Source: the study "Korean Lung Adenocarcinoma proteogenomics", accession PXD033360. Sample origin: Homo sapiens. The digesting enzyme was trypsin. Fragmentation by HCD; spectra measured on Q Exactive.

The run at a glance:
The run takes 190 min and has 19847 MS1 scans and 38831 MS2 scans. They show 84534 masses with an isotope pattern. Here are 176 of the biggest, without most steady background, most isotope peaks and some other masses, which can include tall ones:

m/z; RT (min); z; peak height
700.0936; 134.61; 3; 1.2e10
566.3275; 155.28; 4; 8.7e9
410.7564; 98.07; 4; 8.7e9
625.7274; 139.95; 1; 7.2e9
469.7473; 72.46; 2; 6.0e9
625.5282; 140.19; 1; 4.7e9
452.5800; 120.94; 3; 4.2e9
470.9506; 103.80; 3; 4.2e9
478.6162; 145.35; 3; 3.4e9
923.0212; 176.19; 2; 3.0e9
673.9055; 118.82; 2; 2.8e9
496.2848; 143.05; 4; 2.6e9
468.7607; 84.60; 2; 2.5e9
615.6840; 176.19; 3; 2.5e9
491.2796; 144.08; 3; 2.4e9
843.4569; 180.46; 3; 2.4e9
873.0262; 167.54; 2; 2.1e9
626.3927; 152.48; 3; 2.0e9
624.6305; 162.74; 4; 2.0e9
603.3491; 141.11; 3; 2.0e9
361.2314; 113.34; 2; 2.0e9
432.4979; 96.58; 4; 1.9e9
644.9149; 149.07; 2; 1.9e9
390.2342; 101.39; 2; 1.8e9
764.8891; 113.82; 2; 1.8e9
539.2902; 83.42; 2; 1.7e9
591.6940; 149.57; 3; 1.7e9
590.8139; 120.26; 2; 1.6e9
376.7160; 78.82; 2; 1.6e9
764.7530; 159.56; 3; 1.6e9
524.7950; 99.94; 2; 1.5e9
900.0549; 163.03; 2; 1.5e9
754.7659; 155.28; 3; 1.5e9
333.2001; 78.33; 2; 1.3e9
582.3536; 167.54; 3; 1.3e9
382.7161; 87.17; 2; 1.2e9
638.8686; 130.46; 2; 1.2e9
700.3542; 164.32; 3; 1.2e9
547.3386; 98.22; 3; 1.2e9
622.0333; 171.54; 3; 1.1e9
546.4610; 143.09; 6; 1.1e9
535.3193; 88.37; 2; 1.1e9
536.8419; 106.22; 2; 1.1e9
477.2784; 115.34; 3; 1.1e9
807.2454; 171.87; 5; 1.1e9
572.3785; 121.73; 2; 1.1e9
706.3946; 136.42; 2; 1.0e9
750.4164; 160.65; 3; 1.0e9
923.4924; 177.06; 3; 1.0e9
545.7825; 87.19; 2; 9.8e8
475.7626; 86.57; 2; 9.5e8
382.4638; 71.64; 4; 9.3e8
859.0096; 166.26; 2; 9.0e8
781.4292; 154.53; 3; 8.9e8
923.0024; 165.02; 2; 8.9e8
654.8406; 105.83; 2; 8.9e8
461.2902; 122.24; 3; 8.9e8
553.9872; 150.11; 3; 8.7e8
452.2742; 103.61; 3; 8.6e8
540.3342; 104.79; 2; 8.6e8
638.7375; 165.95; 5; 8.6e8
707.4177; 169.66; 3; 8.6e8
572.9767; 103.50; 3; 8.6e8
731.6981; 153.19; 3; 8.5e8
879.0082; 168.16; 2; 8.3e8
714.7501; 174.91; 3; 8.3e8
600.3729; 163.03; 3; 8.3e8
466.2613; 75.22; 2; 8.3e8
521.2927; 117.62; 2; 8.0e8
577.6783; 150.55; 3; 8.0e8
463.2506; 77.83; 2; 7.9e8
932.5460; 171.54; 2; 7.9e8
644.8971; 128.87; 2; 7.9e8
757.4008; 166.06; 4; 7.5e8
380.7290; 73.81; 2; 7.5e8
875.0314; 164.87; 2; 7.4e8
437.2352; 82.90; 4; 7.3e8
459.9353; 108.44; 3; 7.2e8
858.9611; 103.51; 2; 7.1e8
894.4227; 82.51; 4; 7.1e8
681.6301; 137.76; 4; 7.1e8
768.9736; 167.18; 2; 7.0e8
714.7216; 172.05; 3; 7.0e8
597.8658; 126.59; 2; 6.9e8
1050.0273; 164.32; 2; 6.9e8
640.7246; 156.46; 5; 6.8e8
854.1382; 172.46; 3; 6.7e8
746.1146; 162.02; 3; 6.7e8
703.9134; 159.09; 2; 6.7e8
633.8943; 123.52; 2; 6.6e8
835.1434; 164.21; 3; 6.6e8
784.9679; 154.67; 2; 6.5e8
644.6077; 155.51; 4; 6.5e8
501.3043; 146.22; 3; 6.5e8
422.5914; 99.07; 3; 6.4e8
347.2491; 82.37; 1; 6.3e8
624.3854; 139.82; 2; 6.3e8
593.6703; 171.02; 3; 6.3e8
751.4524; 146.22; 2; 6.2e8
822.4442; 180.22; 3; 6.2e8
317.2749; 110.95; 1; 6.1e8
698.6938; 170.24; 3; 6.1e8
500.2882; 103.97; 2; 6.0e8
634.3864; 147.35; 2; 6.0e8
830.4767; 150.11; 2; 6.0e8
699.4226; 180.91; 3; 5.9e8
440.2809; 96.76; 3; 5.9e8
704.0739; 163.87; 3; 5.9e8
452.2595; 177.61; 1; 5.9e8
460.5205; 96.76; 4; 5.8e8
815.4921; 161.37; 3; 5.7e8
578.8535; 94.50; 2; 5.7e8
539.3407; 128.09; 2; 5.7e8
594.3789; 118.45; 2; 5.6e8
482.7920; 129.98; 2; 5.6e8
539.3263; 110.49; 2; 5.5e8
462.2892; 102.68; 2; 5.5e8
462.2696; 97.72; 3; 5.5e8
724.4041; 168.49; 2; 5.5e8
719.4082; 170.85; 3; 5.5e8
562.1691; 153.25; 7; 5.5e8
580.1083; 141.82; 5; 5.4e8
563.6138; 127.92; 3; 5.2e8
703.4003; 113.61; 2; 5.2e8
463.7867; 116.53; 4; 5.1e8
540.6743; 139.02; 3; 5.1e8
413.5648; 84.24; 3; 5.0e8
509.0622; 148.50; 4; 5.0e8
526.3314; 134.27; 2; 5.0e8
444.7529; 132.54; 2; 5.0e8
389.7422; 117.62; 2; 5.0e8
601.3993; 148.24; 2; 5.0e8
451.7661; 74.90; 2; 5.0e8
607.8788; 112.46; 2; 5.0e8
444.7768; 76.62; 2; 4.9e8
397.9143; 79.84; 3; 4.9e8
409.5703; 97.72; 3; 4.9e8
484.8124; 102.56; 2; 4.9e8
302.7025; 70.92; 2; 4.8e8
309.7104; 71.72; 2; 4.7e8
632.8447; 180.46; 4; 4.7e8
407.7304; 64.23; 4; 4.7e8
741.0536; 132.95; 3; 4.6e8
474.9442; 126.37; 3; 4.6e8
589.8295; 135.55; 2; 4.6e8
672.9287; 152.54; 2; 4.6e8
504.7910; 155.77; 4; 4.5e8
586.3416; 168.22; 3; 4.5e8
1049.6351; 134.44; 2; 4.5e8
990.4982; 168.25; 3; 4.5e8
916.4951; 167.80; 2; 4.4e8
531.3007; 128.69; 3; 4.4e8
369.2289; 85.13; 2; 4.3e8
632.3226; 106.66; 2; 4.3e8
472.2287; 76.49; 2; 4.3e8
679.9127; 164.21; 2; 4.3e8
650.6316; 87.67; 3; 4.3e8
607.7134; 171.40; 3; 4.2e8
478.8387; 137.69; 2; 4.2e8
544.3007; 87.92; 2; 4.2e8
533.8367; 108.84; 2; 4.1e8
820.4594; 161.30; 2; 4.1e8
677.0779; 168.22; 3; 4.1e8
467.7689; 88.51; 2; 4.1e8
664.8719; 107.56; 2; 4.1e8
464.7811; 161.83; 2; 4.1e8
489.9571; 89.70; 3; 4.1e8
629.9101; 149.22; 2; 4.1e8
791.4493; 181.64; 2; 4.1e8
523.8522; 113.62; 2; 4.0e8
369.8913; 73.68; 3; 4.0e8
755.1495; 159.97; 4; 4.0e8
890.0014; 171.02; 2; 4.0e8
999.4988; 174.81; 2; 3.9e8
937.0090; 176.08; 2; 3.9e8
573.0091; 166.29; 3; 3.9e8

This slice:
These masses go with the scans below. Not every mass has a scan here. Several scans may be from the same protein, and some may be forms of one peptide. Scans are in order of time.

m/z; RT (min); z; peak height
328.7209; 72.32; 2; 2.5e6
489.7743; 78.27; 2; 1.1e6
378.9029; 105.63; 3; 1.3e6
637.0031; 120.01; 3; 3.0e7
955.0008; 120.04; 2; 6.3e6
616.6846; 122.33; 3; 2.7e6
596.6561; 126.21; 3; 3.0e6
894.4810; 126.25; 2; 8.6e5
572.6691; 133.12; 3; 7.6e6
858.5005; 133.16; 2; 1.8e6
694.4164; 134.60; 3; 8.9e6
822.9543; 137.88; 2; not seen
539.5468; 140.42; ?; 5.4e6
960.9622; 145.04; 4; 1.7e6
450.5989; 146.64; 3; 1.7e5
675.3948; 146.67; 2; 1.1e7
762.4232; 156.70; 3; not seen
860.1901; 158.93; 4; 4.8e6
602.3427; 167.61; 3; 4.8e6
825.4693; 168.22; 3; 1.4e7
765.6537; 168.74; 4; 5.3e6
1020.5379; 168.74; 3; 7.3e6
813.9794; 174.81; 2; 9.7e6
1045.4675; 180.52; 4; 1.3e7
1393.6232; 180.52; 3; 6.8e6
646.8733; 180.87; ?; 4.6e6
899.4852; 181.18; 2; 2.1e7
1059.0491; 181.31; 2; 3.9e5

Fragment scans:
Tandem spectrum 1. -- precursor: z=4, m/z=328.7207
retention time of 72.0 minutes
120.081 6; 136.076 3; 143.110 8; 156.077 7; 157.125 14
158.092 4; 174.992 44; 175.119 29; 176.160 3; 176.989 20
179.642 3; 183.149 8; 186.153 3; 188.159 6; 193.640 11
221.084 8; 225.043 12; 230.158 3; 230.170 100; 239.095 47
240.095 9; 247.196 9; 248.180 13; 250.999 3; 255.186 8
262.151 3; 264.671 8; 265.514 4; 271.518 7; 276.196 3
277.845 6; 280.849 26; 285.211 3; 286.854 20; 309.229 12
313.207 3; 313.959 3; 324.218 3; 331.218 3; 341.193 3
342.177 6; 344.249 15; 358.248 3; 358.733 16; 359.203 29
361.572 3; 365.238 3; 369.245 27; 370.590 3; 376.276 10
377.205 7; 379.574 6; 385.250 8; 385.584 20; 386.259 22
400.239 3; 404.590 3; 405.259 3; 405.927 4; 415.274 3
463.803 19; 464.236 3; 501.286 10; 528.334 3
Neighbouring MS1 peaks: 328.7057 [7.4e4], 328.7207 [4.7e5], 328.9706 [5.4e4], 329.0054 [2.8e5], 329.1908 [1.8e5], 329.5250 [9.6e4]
Ion assignments: 158.092 is y1-NH3, 175.119 is y1, 193.640 is b1(2+), 230.170 is tag ion, 262.151 is y2, 324.218 is parent-H2O(4+), 341.193 is y3-H2O, 342.177 is y3-NH3, 358.733 is y4(2+), 359.203 is y3, 415.274 is y5(2+), 463.803 is y6(2+)
Leading candidate: [+229.1629]-RPIK[+229.1629]PSR (confidence 99%)
Source protein: Phosphatidylinositol 3,4,5-trisphosphate 5-phosphatase 1 (INPP5D, Q92835)

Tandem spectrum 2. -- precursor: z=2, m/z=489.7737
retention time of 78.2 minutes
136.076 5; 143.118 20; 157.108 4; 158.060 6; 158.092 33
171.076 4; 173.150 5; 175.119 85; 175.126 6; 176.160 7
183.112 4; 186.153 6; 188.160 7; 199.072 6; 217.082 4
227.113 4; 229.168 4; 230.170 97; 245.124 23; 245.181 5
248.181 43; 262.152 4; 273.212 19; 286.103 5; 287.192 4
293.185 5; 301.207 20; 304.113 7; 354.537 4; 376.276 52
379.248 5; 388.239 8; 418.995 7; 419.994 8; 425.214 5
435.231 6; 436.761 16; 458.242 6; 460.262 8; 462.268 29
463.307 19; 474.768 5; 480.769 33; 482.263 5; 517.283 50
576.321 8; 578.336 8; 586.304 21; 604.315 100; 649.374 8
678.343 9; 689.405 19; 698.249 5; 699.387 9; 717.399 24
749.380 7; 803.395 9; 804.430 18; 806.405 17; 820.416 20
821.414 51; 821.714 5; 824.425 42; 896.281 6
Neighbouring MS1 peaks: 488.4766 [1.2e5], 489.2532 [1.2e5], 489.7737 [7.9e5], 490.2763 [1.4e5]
Ion assignments: 157.108 is y1-H2O, 158.092 is y1-NH3, 175.119 is y1, 199.072 is internal SE-H2O, 217.082 is internal SE, 230.170 is tag ion, 245.124 is y2-NH3, 262.152 is y2, 273.212 is a1, 286.103 is internal SES-H2O, 301.207 is b1, 304.113 is internal SES, 388.239 is b2, 462.268 is y4, 480.769 is parent-H2O(2+), 517.283 is b3, 576.321 is a4, 586.304 is b4-H2O, 604.315 is b4, 678.343 is y6, 689.405 is a5, 699.387 is b5-H2O, 717.399 is b5, 804.430 is b6
Leading candidate: [+229.1629]-ASESISR (confidence 85%)
Source protein: Phosphatidylinositol 3,4,5-trisphosphate 5-phosphatase 1 (INPP5D, Q92835)

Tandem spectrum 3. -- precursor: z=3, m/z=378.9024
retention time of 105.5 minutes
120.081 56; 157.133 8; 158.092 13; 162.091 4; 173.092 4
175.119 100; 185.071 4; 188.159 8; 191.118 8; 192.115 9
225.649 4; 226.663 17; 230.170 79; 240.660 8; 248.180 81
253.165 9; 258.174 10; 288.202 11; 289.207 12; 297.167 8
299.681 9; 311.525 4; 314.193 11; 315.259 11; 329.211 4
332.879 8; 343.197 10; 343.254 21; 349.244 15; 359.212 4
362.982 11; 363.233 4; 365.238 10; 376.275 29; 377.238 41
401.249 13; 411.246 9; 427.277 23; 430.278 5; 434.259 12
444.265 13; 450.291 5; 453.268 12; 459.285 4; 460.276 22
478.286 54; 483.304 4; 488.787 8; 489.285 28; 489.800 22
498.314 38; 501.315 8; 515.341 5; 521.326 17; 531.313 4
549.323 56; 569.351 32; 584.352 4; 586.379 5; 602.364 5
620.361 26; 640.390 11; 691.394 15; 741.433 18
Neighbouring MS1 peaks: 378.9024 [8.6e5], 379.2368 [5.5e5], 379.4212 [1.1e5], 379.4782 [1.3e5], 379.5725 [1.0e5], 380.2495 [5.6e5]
Ion assignments: 120.081 is imm(F), 158.092 is y1-NH3, 173.092 is internal TA, 175.119 is y1, 230.170 is tag ion, 258.174 is y4(2+), 314.193 is y2-NH3, 329.211 is y6(2+), 349.244 is a1, 377.238 is b1, 427.277 is y3-NH3, 450.291 is a2, 460.276 is b2-H2O, 478.286 is b2, 498.314 is y4-NH3, 515.341 is y4, 521.326 is a3, 531.313 is b3-H2O, 549.323 is b3, 569.351 is y5-NH3, 586.379 is y5, 620.361 is b4, 640.390 is y6-NH3, 691.394 is b5, 741.433 is y7-NH3
Leading candidate: [+229.1629]-FTAAALRR (confidence 99%)
Source protein: N-acetyllactosaminide beta-1,3-N-acetylglucosaminyltransferase 3 (B3GNT3, Q9Y2A9)

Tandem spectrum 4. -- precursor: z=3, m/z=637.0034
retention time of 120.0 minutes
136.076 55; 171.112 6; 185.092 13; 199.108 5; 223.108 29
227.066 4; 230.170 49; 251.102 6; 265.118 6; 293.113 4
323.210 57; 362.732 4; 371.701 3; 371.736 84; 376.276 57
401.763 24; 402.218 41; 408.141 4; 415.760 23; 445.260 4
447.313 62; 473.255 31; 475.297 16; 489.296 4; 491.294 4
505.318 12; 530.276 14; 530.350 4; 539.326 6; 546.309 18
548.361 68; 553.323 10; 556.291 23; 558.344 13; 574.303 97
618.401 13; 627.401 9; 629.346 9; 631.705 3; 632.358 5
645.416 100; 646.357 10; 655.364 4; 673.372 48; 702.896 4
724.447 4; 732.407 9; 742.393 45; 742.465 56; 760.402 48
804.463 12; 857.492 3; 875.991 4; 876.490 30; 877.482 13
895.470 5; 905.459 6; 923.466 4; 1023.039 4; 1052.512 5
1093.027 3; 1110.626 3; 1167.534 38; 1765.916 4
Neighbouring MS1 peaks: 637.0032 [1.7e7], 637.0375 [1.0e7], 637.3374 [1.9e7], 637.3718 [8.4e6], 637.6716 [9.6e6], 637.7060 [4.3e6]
Ion assignments: 136.076 is imm(Y), 171.112 is internal PT-CO, 199.108 is internal PT, 223.108 is internal SY-CO, 230.170 is tag ion, 251.102 is internal SY, 265.118 is internal YE-CO, 293.113 is internal YE, 323.210 is y4(2+), 362.732 is y5-H2O(2+), 371.736 is y5(2+), 376.276 is y1, 402.218 is b2, 408.141 is internal YED, 445.260 is a3, 447.313 is y2, 473.255 is b3, 530.350 is y3-H2O, 546.309 is a4, 548.361 is y3, 556.291 is b4-H2O, 574.303 is b4, 627.401 is y4-H2O, 645.416 is y4, 655.364 is b5-H2O, 673.372 is b5, 732.407 is a6, 742.393 is b6-H2O, 742.465 is y5, 760.402 is b6, 857.492 is y6, 895.470 is a7, 905.459 is b7-H2O, 923.466 is b7, 1052.512 is b8, 1167.534 is b9
Leading candidate: [+229.1629]-GDATVSYEDPPTAK[+229.1629] (confidence 99%)
Source protein: RNA-binding protein EWS (EWSR1, Q01844)

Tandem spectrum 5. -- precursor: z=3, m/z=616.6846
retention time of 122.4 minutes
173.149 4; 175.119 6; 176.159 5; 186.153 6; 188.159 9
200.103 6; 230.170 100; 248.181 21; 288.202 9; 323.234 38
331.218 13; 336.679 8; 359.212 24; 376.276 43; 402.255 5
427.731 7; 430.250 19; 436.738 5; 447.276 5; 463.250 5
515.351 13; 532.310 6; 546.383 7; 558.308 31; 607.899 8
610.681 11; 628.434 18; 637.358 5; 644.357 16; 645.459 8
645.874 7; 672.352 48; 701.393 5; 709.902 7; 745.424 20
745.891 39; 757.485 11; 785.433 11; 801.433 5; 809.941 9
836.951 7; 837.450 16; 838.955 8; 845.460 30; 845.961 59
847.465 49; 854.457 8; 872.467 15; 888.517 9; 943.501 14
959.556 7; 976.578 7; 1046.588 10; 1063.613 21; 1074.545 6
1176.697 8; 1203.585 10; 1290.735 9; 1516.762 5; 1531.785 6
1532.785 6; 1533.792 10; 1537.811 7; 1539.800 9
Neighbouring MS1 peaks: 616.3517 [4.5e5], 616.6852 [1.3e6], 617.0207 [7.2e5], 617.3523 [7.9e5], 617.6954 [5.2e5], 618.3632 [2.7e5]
Ion assignments: 200.103 is internal AQ, 230.170 is tag ion, 323.234 is y3(2+), 331.218 is a1, 359.212 is b1, 376.276 is y1, 402.255 is a2, 430.250 is b2, 515.351 is y2-NH3, 532.310 is y7(2+), 558.308 is b3, 610.681 is parent-H2O(3+), 628.434 is y3-NH3, 637.358 is y9-NH3(2+), 644.357 is a4, 645.459 is y3, 645.874 is y9(2+), 672.352 is b4, 701.393 is y10-NH3(2+), 709.902 is y10(2+), 745.424 is y11(2+), 785.433 is b5, 854.457 is b6-H2O, 872.467 is b6, 888.517 is y5-NH3, 943.501 is b7, 959.556 is y6-NH3, 976.578 is y6, 1046.588 is y7-NH3, 1063.613 is y7, 1074.545 is b8, 1176.697 is y8, 1203.585 is b9, 1290.735 is y9
Leading candidate: [+229.1629]-EAQNLSAMEIRK[+229.1629] (confidence 99%)
Source protein: Isoleucine--tRNA ligase, mitochondrial (IARS2, Q9NSE4)

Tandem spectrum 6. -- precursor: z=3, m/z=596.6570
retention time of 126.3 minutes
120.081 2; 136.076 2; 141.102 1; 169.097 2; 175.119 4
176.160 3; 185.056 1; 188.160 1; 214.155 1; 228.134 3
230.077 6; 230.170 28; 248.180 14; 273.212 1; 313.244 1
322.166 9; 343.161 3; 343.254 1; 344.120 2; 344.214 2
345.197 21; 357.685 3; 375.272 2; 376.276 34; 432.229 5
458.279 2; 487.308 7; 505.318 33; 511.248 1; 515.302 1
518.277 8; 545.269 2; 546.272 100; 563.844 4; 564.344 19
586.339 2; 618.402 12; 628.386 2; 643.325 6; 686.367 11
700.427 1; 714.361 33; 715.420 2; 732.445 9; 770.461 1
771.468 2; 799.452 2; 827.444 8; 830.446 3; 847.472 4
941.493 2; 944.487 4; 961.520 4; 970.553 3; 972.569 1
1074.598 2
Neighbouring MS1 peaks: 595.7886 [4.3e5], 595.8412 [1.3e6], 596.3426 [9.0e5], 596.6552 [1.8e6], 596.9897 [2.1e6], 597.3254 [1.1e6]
Ion assignments: 141.102 is internal PA-CO, 169.097 is internal PA, 228.134 is internal LN, 230.077 is internal ND, 230.170 is tag ion, 343.161 is internal LND, 344.120 is internal NDN, 345.197 is b1, 376.276 is y1, 432.229 is b2, 487.308 is y2-H2O, 505.318 is y2, 511.248 is internal PALND, 518.277 is a3, 546.272 is b3, 618.402 is y3, 643.325 is b4, 686.367 is a5, 714.361 is b5, 715.420 is y4-NH3, 732.445 is y4, 799.452 is a6, 827.444 is b6, 830.446 is y5-NH3, 847.472 is y5, 941.493 is b7, 944.487 is y6-NH3, 961.520 is y6, 1074.598 is y7
Leading candidate: [+229.1629]-N[+0.9840]SNPALNDNLEK[+229.1629] (confidence 98%)
Source protein: Chloride intracellular channel protein 1 (CLIC1, O00299)

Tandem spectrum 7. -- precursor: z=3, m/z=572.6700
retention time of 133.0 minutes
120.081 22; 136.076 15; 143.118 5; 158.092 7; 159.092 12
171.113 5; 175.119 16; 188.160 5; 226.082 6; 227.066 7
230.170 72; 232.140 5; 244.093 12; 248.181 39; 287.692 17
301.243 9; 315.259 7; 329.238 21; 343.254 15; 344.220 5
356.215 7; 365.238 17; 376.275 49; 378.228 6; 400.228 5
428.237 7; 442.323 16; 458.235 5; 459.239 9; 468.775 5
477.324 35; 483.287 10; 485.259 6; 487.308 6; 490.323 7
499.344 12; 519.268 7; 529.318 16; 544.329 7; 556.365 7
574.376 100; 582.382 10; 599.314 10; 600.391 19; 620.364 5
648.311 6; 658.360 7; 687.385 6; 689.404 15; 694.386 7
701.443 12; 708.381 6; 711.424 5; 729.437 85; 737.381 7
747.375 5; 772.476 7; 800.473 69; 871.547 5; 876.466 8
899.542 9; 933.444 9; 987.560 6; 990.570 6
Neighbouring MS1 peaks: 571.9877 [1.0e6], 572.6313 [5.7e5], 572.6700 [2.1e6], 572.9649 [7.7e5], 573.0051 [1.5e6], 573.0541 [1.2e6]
Ion assignments: 143.118 is internal LG-CO, 171.113 is internal LG, 230.170 is tag ion, 244.093 is internal QD, 287.692 is y3(2+), 301.243 is a1, 329.238 is b1, 376.275 is y1, 400.228 is y5-H2O(2+), 442.323 is b2, 477.324 is y2, 499.344 is b3, 556.365 is y3-H2O, 574.376 is y3, 582.382 is b4-H2O, 600.391 is b4, 689.404 is y4, 694.386 is y11(2+), 701.443 is a5, 711.424 is b5-H2O, 729.437 is b5, 772.476 is a6, 800.473 is b6, 871.547 is a7, 899.542 is b7, 987.560 is y7
Leading candidate: [+229.1629]-VLGTEAVQDPTK[+229.1629] (confidence 99%)
Source protein: U4/U6 small nuclear ribonucleoprotein Prp3 (PRPF3, O43395)

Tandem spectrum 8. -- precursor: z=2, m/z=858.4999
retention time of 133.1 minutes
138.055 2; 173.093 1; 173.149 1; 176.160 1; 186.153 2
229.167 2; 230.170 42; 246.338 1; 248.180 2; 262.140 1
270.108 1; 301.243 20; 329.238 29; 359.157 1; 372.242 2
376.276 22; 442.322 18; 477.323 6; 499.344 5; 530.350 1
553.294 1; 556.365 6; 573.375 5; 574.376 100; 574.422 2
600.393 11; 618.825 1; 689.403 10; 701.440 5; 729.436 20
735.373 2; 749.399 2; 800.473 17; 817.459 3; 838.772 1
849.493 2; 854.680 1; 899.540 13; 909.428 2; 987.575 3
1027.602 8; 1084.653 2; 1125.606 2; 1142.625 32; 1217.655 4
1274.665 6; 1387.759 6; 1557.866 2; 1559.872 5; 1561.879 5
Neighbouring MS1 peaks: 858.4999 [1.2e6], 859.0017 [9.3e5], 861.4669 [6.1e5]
Same neutral mass as scan 7, in a different charge state and at about the same time. Recurring here: that scan's b5, b6, b7, y1, y2, y3, y4 and y7.
Ion assignments: 230.170 is tag ion, 301.243 is a1, 329.238 is b1, 359.157 is internal GTEA, 376.276 is y1, 442.322 is b2, 477.323 is y2, 499.344 is b3, 556.365 is y3-H2O, 574.376 is y3, 600.393 is b4, 689.403 is y4, 701.440 is a5, 729.436 is b5, 800.473 is b6, 817.459 is y5, 849.493 is parent-H2O(2+), 899.540 is b7, 987.575 is y7, 1027.602 is b8, 1125.606 is b9-NH3, 1142.625 is b9, 1217.655 is y9, 1274.665 is y10, 1387.759 is y11
Leading candidate: [+229.1629]-VLGTEAVQDPTK[+229.1629] (confidence 99%)
Source protein: U4/U6 small nuclear ribonucleoprotein Prp3 (PRPF3, O43395)

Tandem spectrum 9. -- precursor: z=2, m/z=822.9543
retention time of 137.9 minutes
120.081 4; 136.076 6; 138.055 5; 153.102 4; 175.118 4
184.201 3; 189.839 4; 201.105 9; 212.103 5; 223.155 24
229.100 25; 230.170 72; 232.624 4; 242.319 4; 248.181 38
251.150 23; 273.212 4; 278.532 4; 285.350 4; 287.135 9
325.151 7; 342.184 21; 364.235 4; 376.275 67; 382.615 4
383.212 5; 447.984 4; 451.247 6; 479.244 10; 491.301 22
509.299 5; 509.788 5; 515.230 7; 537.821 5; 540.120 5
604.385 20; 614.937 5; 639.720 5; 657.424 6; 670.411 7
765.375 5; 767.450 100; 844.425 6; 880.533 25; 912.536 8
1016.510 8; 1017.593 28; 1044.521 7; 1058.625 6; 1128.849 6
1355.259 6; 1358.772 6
Ion assignments: 136.076 is imm(Y), 201.105 is internal PM-CO, 223.155 is internal IH-CO, 229.100 is internal PM, 230.170 is tag ion, 251.150 is internal IH, 287.135 is b3, 342.184 is internal PMI, 364.235 is internal IHI, 376.275 is y1, 479.244 is internal PMIH, 491.301 is y2, 509.299 is y6(2+), 515.230 is b5, 604.385 is y3, 765.375 is b7, 767.450 is y4, 880.533 is y5, 1017.593 is y6, 1358.772 is y9
Leading candidate: TGQPMIHIYLDK[+229.1629] (confidence 99%)
Source protein: RNA-binding protein EWS (EWSR1, Q01844)

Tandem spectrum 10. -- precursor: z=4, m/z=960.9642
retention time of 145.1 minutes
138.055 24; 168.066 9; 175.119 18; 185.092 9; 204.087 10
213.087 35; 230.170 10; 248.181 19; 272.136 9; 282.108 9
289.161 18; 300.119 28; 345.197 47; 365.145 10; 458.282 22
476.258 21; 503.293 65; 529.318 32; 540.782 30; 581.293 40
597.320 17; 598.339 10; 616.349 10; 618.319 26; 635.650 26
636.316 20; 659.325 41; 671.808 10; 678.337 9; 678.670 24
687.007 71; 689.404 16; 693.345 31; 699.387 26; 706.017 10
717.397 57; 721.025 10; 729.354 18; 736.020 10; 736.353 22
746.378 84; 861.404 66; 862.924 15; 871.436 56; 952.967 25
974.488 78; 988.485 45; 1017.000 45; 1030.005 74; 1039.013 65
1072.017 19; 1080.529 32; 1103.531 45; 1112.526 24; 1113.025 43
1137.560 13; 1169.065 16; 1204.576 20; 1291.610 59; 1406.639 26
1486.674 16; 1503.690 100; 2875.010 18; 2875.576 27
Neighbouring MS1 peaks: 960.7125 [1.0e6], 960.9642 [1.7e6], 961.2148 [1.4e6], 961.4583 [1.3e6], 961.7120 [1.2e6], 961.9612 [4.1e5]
Ion assignments: 175.119 is y1, 185.092 is internal PD-CO, 213.087 is internal PD, 230.170 is tag ion, 272.136 is y2-NH3, 282.108 is internal PDS-H2O, 289.161 is y2, 300.119 is internal PDS, 345.197 is b1, 458.282 is b2, 476.258 is b7(2+), 503.293 is y4, 529.318 is b3, 540.782 is b8(2+), 581.293 is b13(3+), 597.320 is b9(2+), 598.339 is b4-H2O, 616.349 is b4, 618.319 is y5, 635.650 is b14(3+), 659.325 is b15(3+), 689.404 is a5, 699.387 is b5-H2O, 717.397 is b5, 729.354 is y6-NH3, 746.378 is y6, 861.404 is y7, 862.924 is b13-NH3(2+), 871.436 is b13(2+), 952.967 is b14(2+), 974.488 is y8, 988.485 is b15(2+), 1030.005 is b16-H2O(2+), 1039.013 is b16(2+), 1103.531 is y9, 1112.526 is b17(2+), 1113.025 is b17(2+) isotope, 1169.065 is b18(2+), 1204.576 is y10, 1291.610 is y11, 1406.639 is y12, 1486.674 is y13-NH3, 1503.690 is y13
Leading candidate: [+229.1629]-DIASTPHELYRNDYATM[+15.9949]LPDSTEIDQDTINR picked at isotope +1 (confidence 99%)
Source protein: Collagen alpha-2(VI) chain (COL6A2, P12110)

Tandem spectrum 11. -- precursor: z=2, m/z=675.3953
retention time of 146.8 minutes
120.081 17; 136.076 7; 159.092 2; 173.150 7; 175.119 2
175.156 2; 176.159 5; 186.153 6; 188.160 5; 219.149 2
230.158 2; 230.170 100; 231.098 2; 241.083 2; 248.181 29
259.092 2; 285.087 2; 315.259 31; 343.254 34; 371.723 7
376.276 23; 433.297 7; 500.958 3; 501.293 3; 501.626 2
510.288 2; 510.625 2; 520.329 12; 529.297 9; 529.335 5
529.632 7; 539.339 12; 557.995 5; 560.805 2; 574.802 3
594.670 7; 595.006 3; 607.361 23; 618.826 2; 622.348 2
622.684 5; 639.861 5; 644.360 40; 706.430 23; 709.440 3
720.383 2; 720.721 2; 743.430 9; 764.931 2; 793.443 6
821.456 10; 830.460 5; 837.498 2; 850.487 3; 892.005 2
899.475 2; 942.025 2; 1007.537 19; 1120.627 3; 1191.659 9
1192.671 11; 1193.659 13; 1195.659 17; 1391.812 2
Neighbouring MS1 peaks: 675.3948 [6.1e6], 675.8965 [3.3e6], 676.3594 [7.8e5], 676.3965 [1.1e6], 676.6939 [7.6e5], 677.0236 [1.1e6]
Ion assignments: 159.092 is imm(W), 230.170 is tag ion, 315.259 is a1, 343.254 is b1, 376.276 is y1, 433.297 is y2, 520.329 is y3, 529.335 is b2, 607.361 is y4, 644.360 is b3, 706.430 is y5, 743.430 is b4, 821.456 is y6, 830.460 is b5, 899.475 is b6-H2O, 1007.537 is y7
Leading candidate: [+229.1629]-IWDVSSGK[+229.1629] (confidence 99%)
Source protein: WD repeat-containing protein 5 (WDR5, P61964)

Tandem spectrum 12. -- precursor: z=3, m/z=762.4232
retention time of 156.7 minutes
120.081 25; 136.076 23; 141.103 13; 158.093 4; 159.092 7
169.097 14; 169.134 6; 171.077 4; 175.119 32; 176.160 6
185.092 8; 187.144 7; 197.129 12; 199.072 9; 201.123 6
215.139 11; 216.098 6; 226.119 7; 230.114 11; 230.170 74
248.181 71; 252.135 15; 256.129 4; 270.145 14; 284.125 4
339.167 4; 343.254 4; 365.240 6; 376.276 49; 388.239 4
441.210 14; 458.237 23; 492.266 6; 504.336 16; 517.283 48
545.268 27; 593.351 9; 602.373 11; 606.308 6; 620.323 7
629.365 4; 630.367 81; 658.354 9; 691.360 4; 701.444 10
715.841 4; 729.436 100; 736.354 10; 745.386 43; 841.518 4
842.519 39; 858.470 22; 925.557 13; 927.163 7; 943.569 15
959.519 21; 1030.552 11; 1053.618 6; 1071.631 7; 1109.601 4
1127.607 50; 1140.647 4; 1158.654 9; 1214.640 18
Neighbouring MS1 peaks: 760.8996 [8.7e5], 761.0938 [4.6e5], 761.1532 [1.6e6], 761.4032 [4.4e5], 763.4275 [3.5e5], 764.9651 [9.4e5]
Ion assignments: 141.103 is internal PA-CO, 158.093 is y1-NH3, 169.097 is internal PA, 175.119 is y1, 185.092 is internal SP, 187.144 is internal LT-CO, 197.129 is internal LT-H2O, 201.123 is internal LS, 215.139 is internal LT, 216.098 is internal QS, 230.114 is internal TQ, 230.170 is tag ion, 252.135 is internal PAT-H2O, 256.129 is internal SPA, 270.145 is internal PAT, 284.125 is internal PGE, 388.239 is b2, 441.210 is y4-NH3, 458.237 is y4, 517.283 is b3, 545.268 is y5, 602.373 is a4, 630.367 is b4, 658.354 is y6, 701.444 is a5, 729.436 is b5, 745.386 is y7, 842.519 is b6, 858.470 is y8, 925.557 is b7-H2O, 943.569 is b7, 959.519 is y9, 1030.552 is y10, 1053.618 is b8-H2O, 1071.631 is b8, 1109.601 is y11-H2O, 1127.607 is y11, 1140.647 is b9-H2O, 1158.654 is b9, 1214.640 is y12
Leading candidate: [+229.1629]-TGEIVLTQSPATLSLSPGER (confidence 99%)
Source protein: Immunoglobulin kappa variable 3D-11 (IGKV3D-11, A0A0A0MRZ8) (or a close relative)

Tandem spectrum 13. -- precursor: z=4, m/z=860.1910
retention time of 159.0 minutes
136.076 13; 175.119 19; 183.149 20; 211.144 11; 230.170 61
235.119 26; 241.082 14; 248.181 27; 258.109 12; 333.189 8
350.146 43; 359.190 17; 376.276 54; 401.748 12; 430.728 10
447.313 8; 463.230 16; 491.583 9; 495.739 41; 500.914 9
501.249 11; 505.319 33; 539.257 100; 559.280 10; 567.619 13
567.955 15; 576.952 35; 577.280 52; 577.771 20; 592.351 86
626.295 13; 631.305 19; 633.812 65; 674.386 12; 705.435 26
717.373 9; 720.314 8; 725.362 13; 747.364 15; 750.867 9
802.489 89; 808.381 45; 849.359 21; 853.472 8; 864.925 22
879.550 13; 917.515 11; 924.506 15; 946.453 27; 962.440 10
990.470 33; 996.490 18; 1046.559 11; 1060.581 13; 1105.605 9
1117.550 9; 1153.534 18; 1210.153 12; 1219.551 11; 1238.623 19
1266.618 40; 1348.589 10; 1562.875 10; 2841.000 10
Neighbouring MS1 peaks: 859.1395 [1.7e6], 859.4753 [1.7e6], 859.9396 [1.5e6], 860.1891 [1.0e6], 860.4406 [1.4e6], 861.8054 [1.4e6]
Ion assignments: 136.076 is imm(Y), 183.149 is internal IP-CO, 211.144 is internal IP, 230.170 is tag ion, 235.119 is internal PH, 258.109 is internal QE, 350.146 is internal PHD, 359.190 is b4(2+), 376.276 is y1, 401.748 is y5(2+), 463.230 is internal IPHD, 495.739 is b7(2+), 500.914 is b11(3+), 501.249 is b11(3+) isotope, 505.319 is y2, 539.257 is b12(3+), 576.952 is b13(3+), 592.351 is y3, 626.295 is internal PHDIY, 631.305 is b14(3+), 633.812 is b9(2+), 705.435 is y4, 717.373 is b4, 725.362 is internal PHDIYV, 750.867 is b11(2+), 802.489 is y5, 808.381 is b12(2+), 864.925 is b13(2+), 917.515 is y6, 946.453 is b14(2+), 990.470 is b7, 1046.559 is y7, 1153.534 is b8, 1238.623 is a9, 1266.618 is b9
Leading candidate: [+229.1629]-TRDDSADYIPHDIYVIGTQEDPLSEK[+229.1629] picked at isotope +2 (confidence 99%)
Source protein: Phosphatidylinositol 3,4,5-trisphosphate 5-phosphatase 1 (INPP5D, Q92835)

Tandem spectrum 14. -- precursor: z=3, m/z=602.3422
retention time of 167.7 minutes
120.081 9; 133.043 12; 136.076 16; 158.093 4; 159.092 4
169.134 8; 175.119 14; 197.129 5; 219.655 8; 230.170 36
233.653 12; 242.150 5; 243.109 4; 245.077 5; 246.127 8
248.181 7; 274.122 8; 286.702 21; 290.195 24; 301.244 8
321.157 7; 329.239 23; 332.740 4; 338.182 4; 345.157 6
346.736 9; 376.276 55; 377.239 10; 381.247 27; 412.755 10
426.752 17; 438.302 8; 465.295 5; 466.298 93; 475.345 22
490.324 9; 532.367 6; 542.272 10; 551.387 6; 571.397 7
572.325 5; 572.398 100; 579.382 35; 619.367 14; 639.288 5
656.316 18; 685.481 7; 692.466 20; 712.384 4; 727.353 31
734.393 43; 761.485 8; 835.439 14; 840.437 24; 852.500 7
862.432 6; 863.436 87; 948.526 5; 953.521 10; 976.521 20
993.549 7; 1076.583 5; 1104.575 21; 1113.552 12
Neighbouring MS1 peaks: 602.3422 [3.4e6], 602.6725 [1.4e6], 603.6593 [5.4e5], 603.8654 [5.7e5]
Ion assignments: 120.081 is imm(F), 133.043 is imm(C(cam)), 136.076 is imm(Y), 158.093 is y1-NH3, 175.119 is y1, 230.170 is tag ion, 233.653 is b2(2+), 243.109 is internal ANG, 246.127 is internal LC[+57.0215]-CO, 274.122 is internal LC[+57.0215], 290.195 is b3(2+), 301.244 is a1, 321.157 is y2-NH3, 329.239 is b1, 338.182 is y2, 346.736 is b4(2+), 426.752 is b5(2+), 438.302 is a2, 466.298 is b2, 542.272 is y4, 551.387 is a3, 579.382 is b3, 639.288 is y5-NH3, 656.316 is y5, 692.466 is b4, 727.353 is y6, 840.437 is y7, 852.500 is b5, 953.521 is y8, 1113.552 is y9
Leading candidate: [+229.1629]-VHLLC[+57.0215]LLANGFYR (confidence 99%)
Source protein: DNA repair protein complementing XP-C cells (XPC, Q01831)

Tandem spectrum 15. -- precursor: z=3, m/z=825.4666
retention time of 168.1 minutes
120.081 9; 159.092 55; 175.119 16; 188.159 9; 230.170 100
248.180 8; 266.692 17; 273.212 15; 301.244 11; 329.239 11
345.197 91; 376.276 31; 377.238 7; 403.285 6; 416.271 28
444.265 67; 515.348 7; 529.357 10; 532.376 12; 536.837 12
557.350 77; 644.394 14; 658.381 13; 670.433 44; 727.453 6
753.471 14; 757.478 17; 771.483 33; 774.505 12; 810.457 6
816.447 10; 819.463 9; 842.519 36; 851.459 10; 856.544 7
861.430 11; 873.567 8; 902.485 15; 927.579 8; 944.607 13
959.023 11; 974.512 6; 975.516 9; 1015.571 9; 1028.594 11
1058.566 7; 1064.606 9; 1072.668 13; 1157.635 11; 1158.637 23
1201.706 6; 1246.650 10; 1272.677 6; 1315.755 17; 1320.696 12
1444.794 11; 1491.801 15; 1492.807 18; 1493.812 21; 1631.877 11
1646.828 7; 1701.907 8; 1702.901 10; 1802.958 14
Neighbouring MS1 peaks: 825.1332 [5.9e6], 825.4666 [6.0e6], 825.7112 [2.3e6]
Ion assignments: 159.092 is imm(W), 230.170 is tag ion, 266.692 is y2(2+), 345.197 is b1, 376.276 is y1, 416.271 is a2, 444.265 is b2, 515.348 is y2-NH3, 529.357 is a3, 532.376 is y2, 536.837 is y7(2+), 557.350 is b3, 644.394 is y3-NH3, 658.381 is y9(2+), 670.433 is b4, 753.471 is b5-H2O, 757.478 is y4-NH3, 771.483 is b5, 774.505 is y4, 842.519 is b6, 851.459 is y12(2+), 856.544 is y5-NH3, 873.567 is y5, 927.579 is y6-NH3, 944.607 is y6, 1028.594 is b7, 1064.606 is y16(2+), 1072.668 is y7, 1157.635 is b8, 1158.637 is b8 isotope, 1201.706 is y8, 1315.755 is y9, 1444.794 is y10, 1701.907 is y12, 1702.901 is y12 isotope, 1802.958 is y13
Leading candidate: [+229.1629]-DVLLTAWENEQAVIERK[+229.1629] picked at isotope +2 (confidence 99%)
Source protein: DNA repair protein complementing XP-C cells (XPC, Q01831)

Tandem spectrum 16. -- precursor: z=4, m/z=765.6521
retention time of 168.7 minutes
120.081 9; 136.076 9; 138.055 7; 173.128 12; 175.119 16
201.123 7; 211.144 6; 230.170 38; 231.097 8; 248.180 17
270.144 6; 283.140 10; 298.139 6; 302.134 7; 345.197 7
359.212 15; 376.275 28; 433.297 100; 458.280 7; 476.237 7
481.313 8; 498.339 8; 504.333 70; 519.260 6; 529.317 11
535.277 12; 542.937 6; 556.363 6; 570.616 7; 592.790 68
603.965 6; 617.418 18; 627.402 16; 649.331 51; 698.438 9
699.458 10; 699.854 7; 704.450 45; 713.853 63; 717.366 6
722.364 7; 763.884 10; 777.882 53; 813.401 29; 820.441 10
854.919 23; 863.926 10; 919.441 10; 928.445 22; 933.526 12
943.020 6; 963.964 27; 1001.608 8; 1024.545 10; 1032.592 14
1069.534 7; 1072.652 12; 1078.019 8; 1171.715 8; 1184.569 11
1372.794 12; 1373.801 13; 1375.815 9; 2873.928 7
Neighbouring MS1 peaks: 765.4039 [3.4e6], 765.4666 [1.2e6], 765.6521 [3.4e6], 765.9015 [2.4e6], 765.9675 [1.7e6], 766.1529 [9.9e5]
Ion assignments: 173.128 is internal SI-CO, 201.123 is internal SI, 230.170 is tag ion, 231.097 is internal TE, 302.134 is internal ATE, 345.197 is b1, 376.275 is y1, 433.297 is y2, 504.333 is y3, 535.277 is b8(2+), 592.790 is b9(2+), 617.418 is y4, 649.331 is b10(2+), 704.450 is y5, 713.853 is b11(2+), 777.882 is b12(2+), 813.401 is b13(2+), 854.919 is b14-H2O(2+), 863.926 is b14(2+), 919.441 is b15-H2O(2+), 928.445 is b15(2+), 963.964 is b16(2+), 1078.019 is b18(2+), 1184.569 is b9
Leading candidate: [+229.1629]-DRPVAGEDDLEQATEALDSISLAGK[+229.1629] picked at isotope +1 (confidence 99%)
Source protein: WD repeat-containing protein 81 (WDR81, Q562E7)

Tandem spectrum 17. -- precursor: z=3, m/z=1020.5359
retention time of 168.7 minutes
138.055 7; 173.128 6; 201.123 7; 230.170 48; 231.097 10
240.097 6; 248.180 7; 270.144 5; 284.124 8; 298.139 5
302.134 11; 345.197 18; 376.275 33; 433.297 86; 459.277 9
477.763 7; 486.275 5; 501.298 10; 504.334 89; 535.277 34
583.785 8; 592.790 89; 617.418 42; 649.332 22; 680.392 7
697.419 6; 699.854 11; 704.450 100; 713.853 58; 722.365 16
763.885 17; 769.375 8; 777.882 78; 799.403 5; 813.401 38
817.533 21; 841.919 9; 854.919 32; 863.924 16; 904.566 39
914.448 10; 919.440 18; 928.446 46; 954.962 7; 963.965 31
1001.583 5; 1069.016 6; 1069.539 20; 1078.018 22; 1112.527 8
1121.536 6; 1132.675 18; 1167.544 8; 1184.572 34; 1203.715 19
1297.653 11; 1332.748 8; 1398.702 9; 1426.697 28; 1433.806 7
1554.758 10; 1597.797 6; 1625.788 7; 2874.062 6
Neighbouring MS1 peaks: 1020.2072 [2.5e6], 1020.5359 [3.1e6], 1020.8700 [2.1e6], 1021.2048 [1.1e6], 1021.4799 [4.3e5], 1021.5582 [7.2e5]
Ion assignments: 173.128 is internal SI-CO, 201.123 is internal SI, 230.170 is tag ion, 231.097 is internal TE, 284.124 is internal ATE-H2O, 302.134 is internal ATE, 345.197 is b1, 376.275 is y1, 433.297 is y2, 477.763 is b7(2+), 501.298 is b2, 504.334 is y3, 535.277 is b8(2+), 583.785 is b9-H2O(2+), 592.790 is b9(2+), 617.418 is y4, 649.332 is b10(2+), 680.392 is b4-NH3, 697.419 is b4, 704.450 is y5, 713.853 is b11(2+), 769.375 is b12-NH3(2+), 777.882 is b12(2+), 813.401 is b13(2+), 817.533 is y6, 854.919 is b14-H2O(2+), 863.924 is b14(2+), 904.566 is y7, 919.440 is b15-H2O(2+), 928.446 is b15(2+), 954.962 is b16-H2O(2+), 963.965 is b16(2+), 1001.583 is y8-H2O, 1069.016 is b18-H2O(2+), 1069.539 is b8, 1078.018 is b18(2+), 1112.527 is b19-H2O(2+), 1121.536 is b19(2+), 1132.675 is y9, 1167.544 is b9-NH3, 1184.572 is b9, 1203.715 is y10, 1297.653 is b10, 1332.748 is y11, 1398.702 is a11, 1426.697 is b11, 1433.806 is y12, 1554.758 is b12, 1597.797 is a13, 1625.788 is b13
Leading candidate: [+229.1629]-DRPVAGEDDLEQATEALDSISLAGK[+229.1629] picked at isotope +1 (confidence 99%)
Source protein: WD repeat-containing protein 81 (WDR81, Q562E7)

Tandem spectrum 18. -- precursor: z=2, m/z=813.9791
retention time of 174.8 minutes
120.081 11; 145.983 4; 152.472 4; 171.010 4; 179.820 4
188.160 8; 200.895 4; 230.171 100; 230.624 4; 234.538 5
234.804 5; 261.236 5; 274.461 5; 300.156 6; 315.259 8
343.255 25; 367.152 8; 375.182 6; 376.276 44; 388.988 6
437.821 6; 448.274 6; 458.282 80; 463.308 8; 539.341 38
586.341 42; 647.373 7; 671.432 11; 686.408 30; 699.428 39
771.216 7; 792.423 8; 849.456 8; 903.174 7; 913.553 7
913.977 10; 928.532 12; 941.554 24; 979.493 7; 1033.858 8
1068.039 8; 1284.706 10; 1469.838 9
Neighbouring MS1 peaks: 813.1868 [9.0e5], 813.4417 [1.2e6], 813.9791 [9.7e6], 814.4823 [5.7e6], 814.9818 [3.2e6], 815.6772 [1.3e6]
Ion assignments: 120.081 is imm(F), 230.171 is tag ion, 315.259 is a1, 343.255 is b1, 376.276 is y1, 458.282 is b2, 539.341 is y2, 586.341 is b3, 671.432 is a4, 686.408 is y3, 699.428 is b4, 913.553 is a6, 928.532 is y5, 941.554 is b6, 1284.706 is y8
Leading candidate: [+229.1629]-LDQLIEFYK[+229.1629] (confidence 99%)
Source protein: Phosphatidylinositol 3,4,5-trisphosphate 5-phosphatase 1 (INPP5D, Q92835)

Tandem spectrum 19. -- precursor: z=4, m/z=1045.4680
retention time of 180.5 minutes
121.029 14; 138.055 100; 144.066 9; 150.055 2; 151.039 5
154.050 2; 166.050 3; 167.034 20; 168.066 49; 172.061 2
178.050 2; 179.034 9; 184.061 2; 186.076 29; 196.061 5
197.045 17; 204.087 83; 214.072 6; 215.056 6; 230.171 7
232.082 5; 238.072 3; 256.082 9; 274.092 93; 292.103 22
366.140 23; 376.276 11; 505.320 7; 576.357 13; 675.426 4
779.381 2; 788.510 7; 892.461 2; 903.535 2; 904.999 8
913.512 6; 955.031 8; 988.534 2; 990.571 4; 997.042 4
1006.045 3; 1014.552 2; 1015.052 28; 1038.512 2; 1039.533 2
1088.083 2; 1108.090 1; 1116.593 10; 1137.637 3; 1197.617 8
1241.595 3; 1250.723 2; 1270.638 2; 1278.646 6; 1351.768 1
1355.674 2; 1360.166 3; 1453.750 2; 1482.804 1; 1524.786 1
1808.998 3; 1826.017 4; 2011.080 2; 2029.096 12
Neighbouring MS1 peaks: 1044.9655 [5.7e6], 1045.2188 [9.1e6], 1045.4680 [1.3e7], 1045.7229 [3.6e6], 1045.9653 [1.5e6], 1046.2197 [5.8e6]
Ion assignments: 138.055 is HexNAc fragment, 144.066 is HexNAc fragment, 168.066 is HexNAc-2H2O, 186.076 is HexNAc-H2O, 204.087 is HexNAc, 230.171 is tag ion, 274.092 is NeuAc-H2O, 292.103 is NeuAc, 366.140 is HexHexNAc, 376.276 is y1, 505.320 is y2, 576.357 is y3, 675.426 is y4, 788.510 is y5, 903.535 is y6, 913.512 is Y0(2+), 990.571 is y7, 1015.052 is Y1(2+), 1038.512 is b7, 1088.083 is Y1+Fuc(2+), 1116.593 is Y2(2+), 1137.637 is y8, 1197.617 is Y3(2+), 1250.723 is y9, 1278.646 is Y4(2+), 1351.768 is y10, 1482.804 is y11, 1826.017 is Y0, 2029.096 is Y1
Leading candidate: [+229.1629]-N[+2350.8304]MTLFSDLVAEK[+229.1629] picked at isotope +2 (confidence 90%)
Source protein: Collagen alpha-2(VI) chain (COL6A2, P12110)

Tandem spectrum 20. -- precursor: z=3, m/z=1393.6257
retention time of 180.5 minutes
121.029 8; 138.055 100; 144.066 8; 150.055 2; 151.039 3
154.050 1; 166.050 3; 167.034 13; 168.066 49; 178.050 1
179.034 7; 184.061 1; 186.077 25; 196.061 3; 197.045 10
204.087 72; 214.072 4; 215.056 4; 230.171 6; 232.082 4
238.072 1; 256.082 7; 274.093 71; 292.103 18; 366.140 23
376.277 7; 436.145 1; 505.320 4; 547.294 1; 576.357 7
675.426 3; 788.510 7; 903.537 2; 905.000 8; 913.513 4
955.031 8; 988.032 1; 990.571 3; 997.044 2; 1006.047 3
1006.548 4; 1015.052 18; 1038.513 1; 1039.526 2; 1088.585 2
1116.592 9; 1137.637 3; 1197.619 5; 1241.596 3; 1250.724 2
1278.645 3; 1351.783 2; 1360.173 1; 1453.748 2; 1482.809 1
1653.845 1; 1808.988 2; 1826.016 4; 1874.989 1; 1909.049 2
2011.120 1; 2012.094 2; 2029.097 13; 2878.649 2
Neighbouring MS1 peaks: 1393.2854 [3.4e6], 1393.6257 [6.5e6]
Ion assignments: 138.055 is HexNAc fragment, 144.066 is HexNAc fragment, 168.066 is HexNAc-2H2O, 186.077 is HexNAc-H2O, 204.087 is HexNAc, 230.171 is tag ion, 274.093 is NeuAc-H2O, 292.103 is NeuAc, 366.140 is HexHexNAc, 376.277 is y1, 505.320 is y2, 576.357 is y3, 675.426 is y4, 788.510 is y5, 903.537 is y6, 913.513 is Y0(2+), 990.571 is y7, 1015.052 is Y1(2+), 1038.513 is b7, 1116.592 is Y2(2+), 1137.637 is y8, 1197.619 is Y3(2+), 1250.724 is y9, 1278.645 is Y4(2+), 1482.809 is y11, 1826.016 is Y0, 2029.097 is Y1
Leading candidate: [+229.1629]-N[+2350.8304]MTLFSDLVAEK[+229.1629] picked at isotope +2 (confidence 90%)
Source protein: Collagen alpha-2(VI) chain (COL6A2, P12110)

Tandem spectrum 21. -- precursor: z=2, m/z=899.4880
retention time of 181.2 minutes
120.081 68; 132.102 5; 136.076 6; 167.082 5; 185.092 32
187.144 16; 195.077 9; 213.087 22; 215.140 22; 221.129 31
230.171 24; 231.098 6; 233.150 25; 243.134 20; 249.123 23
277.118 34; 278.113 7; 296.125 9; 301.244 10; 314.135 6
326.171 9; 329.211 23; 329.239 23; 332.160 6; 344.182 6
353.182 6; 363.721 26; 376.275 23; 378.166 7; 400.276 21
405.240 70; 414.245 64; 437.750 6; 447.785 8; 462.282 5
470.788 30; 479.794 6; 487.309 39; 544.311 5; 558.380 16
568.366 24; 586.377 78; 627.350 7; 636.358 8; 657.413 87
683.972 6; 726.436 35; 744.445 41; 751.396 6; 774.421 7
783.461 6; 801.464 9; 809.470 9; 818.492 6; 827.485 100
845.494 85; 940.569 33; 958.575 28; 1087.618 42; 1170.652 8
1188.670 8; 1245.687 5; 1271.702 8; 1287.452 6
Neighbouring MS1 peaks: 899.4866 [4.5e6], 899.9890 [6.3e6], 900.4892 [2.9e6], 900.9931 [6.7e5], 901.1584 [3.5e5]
Ion assignments: 120.081 is imm(F), 132.102 is y1, 213.087 is internal ET-H2O, 215.140 is y2-H2O, 221.129 is internal TF-CO, 230.171 is tag ion, 231.098 is internal ET, 233.150 is y2, 243.134 is internal LE, 249.123 is internal TF, 277.118 is internal FE, 301.244 is a1, 329.239 is b1, 344.182 is y3-H2O, 378.166 is internal TFE, 400.276 is b2, 487.309 is b3, 558.380 is a4, 568.366 is b4-H2O, 586.377 is b4, 657.413 is b5, 726.436 is b6-H2O, 744.445 is b6, 827.485 is b7-H2O, 845.494 is b7, 940.569 is b8-H2O, 958.575 is b8, 1087.618 is b9, 1170.652 is b10-H2O, 1188.670 is b10, 1271.702 is b11-H2O
Leading candidate: [+229.1629]-VASVASTLETTFETI (confidence 99%)
Source protein: Isoleucine--tRNA ligase, mitochondrial (IARS2, Q9NSE4)

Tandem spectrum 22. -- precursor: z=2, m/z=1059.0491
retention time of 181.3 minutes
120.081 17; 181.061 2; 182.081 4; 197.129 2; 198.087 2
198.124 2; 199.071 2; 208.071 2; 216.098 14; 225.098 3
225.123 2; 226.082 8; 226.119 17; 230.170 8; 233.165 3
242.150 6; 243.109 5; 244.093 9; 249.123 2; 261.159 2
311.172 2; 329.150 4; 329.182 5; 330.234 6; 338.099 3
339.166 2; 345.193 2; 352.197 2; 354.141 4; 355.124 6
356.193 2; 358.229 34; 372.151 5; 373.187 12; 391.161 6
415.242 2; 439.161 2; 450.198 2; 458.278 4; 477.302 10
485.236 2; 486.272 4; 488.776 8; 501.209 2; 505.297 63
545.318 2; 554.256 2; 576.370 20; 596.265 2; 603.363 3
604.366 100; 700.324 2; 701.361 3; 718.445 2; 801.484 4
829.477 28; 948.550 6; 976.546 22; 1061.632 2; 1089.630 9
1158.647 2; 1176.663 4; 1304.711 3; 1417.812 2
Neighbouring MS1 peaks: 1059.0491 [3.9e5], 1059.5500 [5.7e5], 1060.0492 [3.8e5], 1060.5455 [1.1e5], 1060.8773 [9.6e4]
Ion assignments: 120.081 is imm(F), 182.081 is y1, 197.129 is internal VP, 198.087 is internal SQ-H2O, 198.124 is internal PQ-CO, 216.098 is internal SQ, 226.082 is internal NE-H2O, 226.119 is internal PQ, 230.170 is tag ion, 233.165 is internal FI-CO, 242.150 is internal QL, 243.109 is internal QN, 244.093 is internal NE, 261.159 is internal FI, 311.172 is internal ISQ-H2O, 329.150 is y2, 329.182 is internal ISQ, 330.234 is a1, 354.141 is internal QNE-H2O, 356.193 is internal LQN, 358.229 is b1, 372.151 is internal QNE, 373.187 is internal PQF, 391.161 is internal NEF, 477.302 is a2, 485.236 is internal LQNE, 486.272 is internal PQFI, 505.297 is b2, 576.370 is a3, 604.366 is b3, 701.361 is internal PQFISQ, 801.484 is a5, 829.477 is b5, 948.550 is a6, 976.546 is b6, 1061.632 is a7, 1089.630 is b7, 1158.647 is b8-H2O, 1176.663 is b8, 1304.711 is b9, 1417.812 is b10
Leading candidate: [+229.1629]-QFVPQFISQLQNEFY (confidence 99%)
Source protein: Collagen alpha-2(VI) chain (COL6A2, P12110)

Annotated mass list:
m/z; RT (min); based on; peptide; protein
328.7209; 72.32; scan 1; [+229.1629]-RPIK[+229.1629]PSR; INPP5D
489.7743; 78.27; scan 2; [+229.1629]-ASESISR; INPP5D
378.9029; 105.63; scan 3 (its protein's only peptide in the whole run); [+229.1629]-FTAAALRR; B3GNT3 (rests on one peptide)
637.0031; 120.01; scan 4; [+229.1629]-GDATVSYEDPPTAK[+229.1629]; EWSR1
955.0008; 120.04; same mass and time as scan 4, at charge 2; [+229.1629]-GDATVSYEDPPTAK[+229.1629]; EWSR1
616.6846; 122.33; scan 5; [+229.1629]-EAQNLSAMEIRK[+229.1629]; IARS2
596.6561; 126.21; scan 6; [+229.1629]-N[+0.9840]SNPALNDNLEK[+229.1629]; CLIC1
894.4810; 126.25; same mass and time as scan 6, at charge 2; [+229.1629]-N[+0.9840]SNPALNDNLEK[+229.1629]; CLIC1
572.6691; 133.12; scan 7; [+229.1629]-VLGTEAVQDPTK[+229.1629]; PRPF3
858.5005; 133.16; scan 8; [+229.1629]-VLGTEAVQDPTK[+229.1629]; PRPF3
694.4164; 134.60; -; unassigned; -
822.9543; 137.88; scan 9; TGQPMIHIYLDK[+229.1629]; EWSR1
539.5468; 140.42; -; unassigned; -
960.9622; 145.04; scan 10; [+229.1629]-DIASTPHELYRNDYATM[+15.9949]LPDSTEIDQDTINR picked at isotope +1; COL6A2
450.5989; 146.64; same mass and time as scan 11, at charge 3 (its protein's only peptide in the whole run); [+229.1629]-IWDVSSGK[+229.1629]; WDR5 (rests on one peptide)
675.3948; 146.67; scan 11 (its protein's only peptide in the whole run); [+229.1629]-IWDVSSGK[+229.1629]; WDR5 (rests on one peptide)
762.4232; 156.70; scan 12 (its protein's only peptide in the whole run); [+229.1629]-TGEIVLTQSPATLSLSPGER; IGKV3D-11 (or a close relative) (rests on one peptide)
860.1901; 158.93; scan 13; [+229.1629]-TRDDSADYIPHDIYVIGTQEDPLSEK[+229.1629] picked at isotope +2; INPP5D
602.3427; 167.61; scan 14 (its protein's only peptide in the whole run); [+229.1629]-VHLLC[+57.0215]LLANGFYR; XPC (rests on one peptide)
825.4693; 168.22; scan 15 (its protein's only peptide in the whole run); [+229.1629]-DVLLTAWENEQAVIERK[+229.1629] picked at isotope +2; XPC (rests on one peptide)
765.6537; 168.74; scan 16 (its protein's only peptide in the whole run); [+229.1629]-DRPVAGEDDLEQATEALDSISLAGK[+229.1629] picked at isotope +1; WDR81 (rests on one peptide)
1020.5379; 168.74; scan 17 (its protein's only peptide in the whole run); [+229.1629]-DRPVAGEDDLEQATEALDSISLAGK[+229.1629] picked at isotope +1; WDR81 (rests on one peptide)
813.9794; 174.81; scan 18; [+229.1629]-LDQLIEFYK[+229.1629]; INPP5D
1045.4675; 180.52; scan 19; [+229.1629]-N[+2350.8304]MTLFSDLVAEK[+229.1629] picked at isotope +2; COL6A2
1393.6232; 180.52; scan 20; [+229.1629]-N[+2350.8304]MTLFSDLVAEK[+229.1629] picked at isotope +2; COL6A2
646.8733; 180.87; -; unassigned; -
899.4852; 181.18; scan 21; [+229.1629]-VASVASTLETTFETI; IARS2
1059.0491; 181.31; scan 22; [+229.1629]-QFVPQFISQLQNEFY; COL6A2

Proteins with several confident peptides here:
- Scans 1, 2, 13 and 18: 4 peptides of Phosphatidylinositol 3,4,5-trisphosphate 5-phosphatase 1 (INPP5D, Q92835). These scans cover residues 32-38, 79-87, 434-459 and 1120-1126 of its 1189 residues.
- Scans 4 and 9: 2 peptides of RNA-binding protein EWS (EWSR1, Q01844). These scans cover residues 393-404 and 411-424 of its 656 residues.
- Scans 5 and 21: 2 peptides of Isoleucine--tRNA ligase, mitochondrial (IARS2, Q9NSE4). These scans cover residues 171-182 and 337-351 of its 1012 residues.
- Scans 10, 19, 20 and 22: 3 peptides of Collagen alpha-2(VI) chain (COL6A2, P12110). These scans cover residues 72-86, 203-233 and 785-796 of its 1019 residues.
- Scans 14 and 15: 2 peptides of DNA repair protein complementing XP-C cells (XPC, Q01831). These scans cover residues 208-220 and 819-835 of its 940 residues.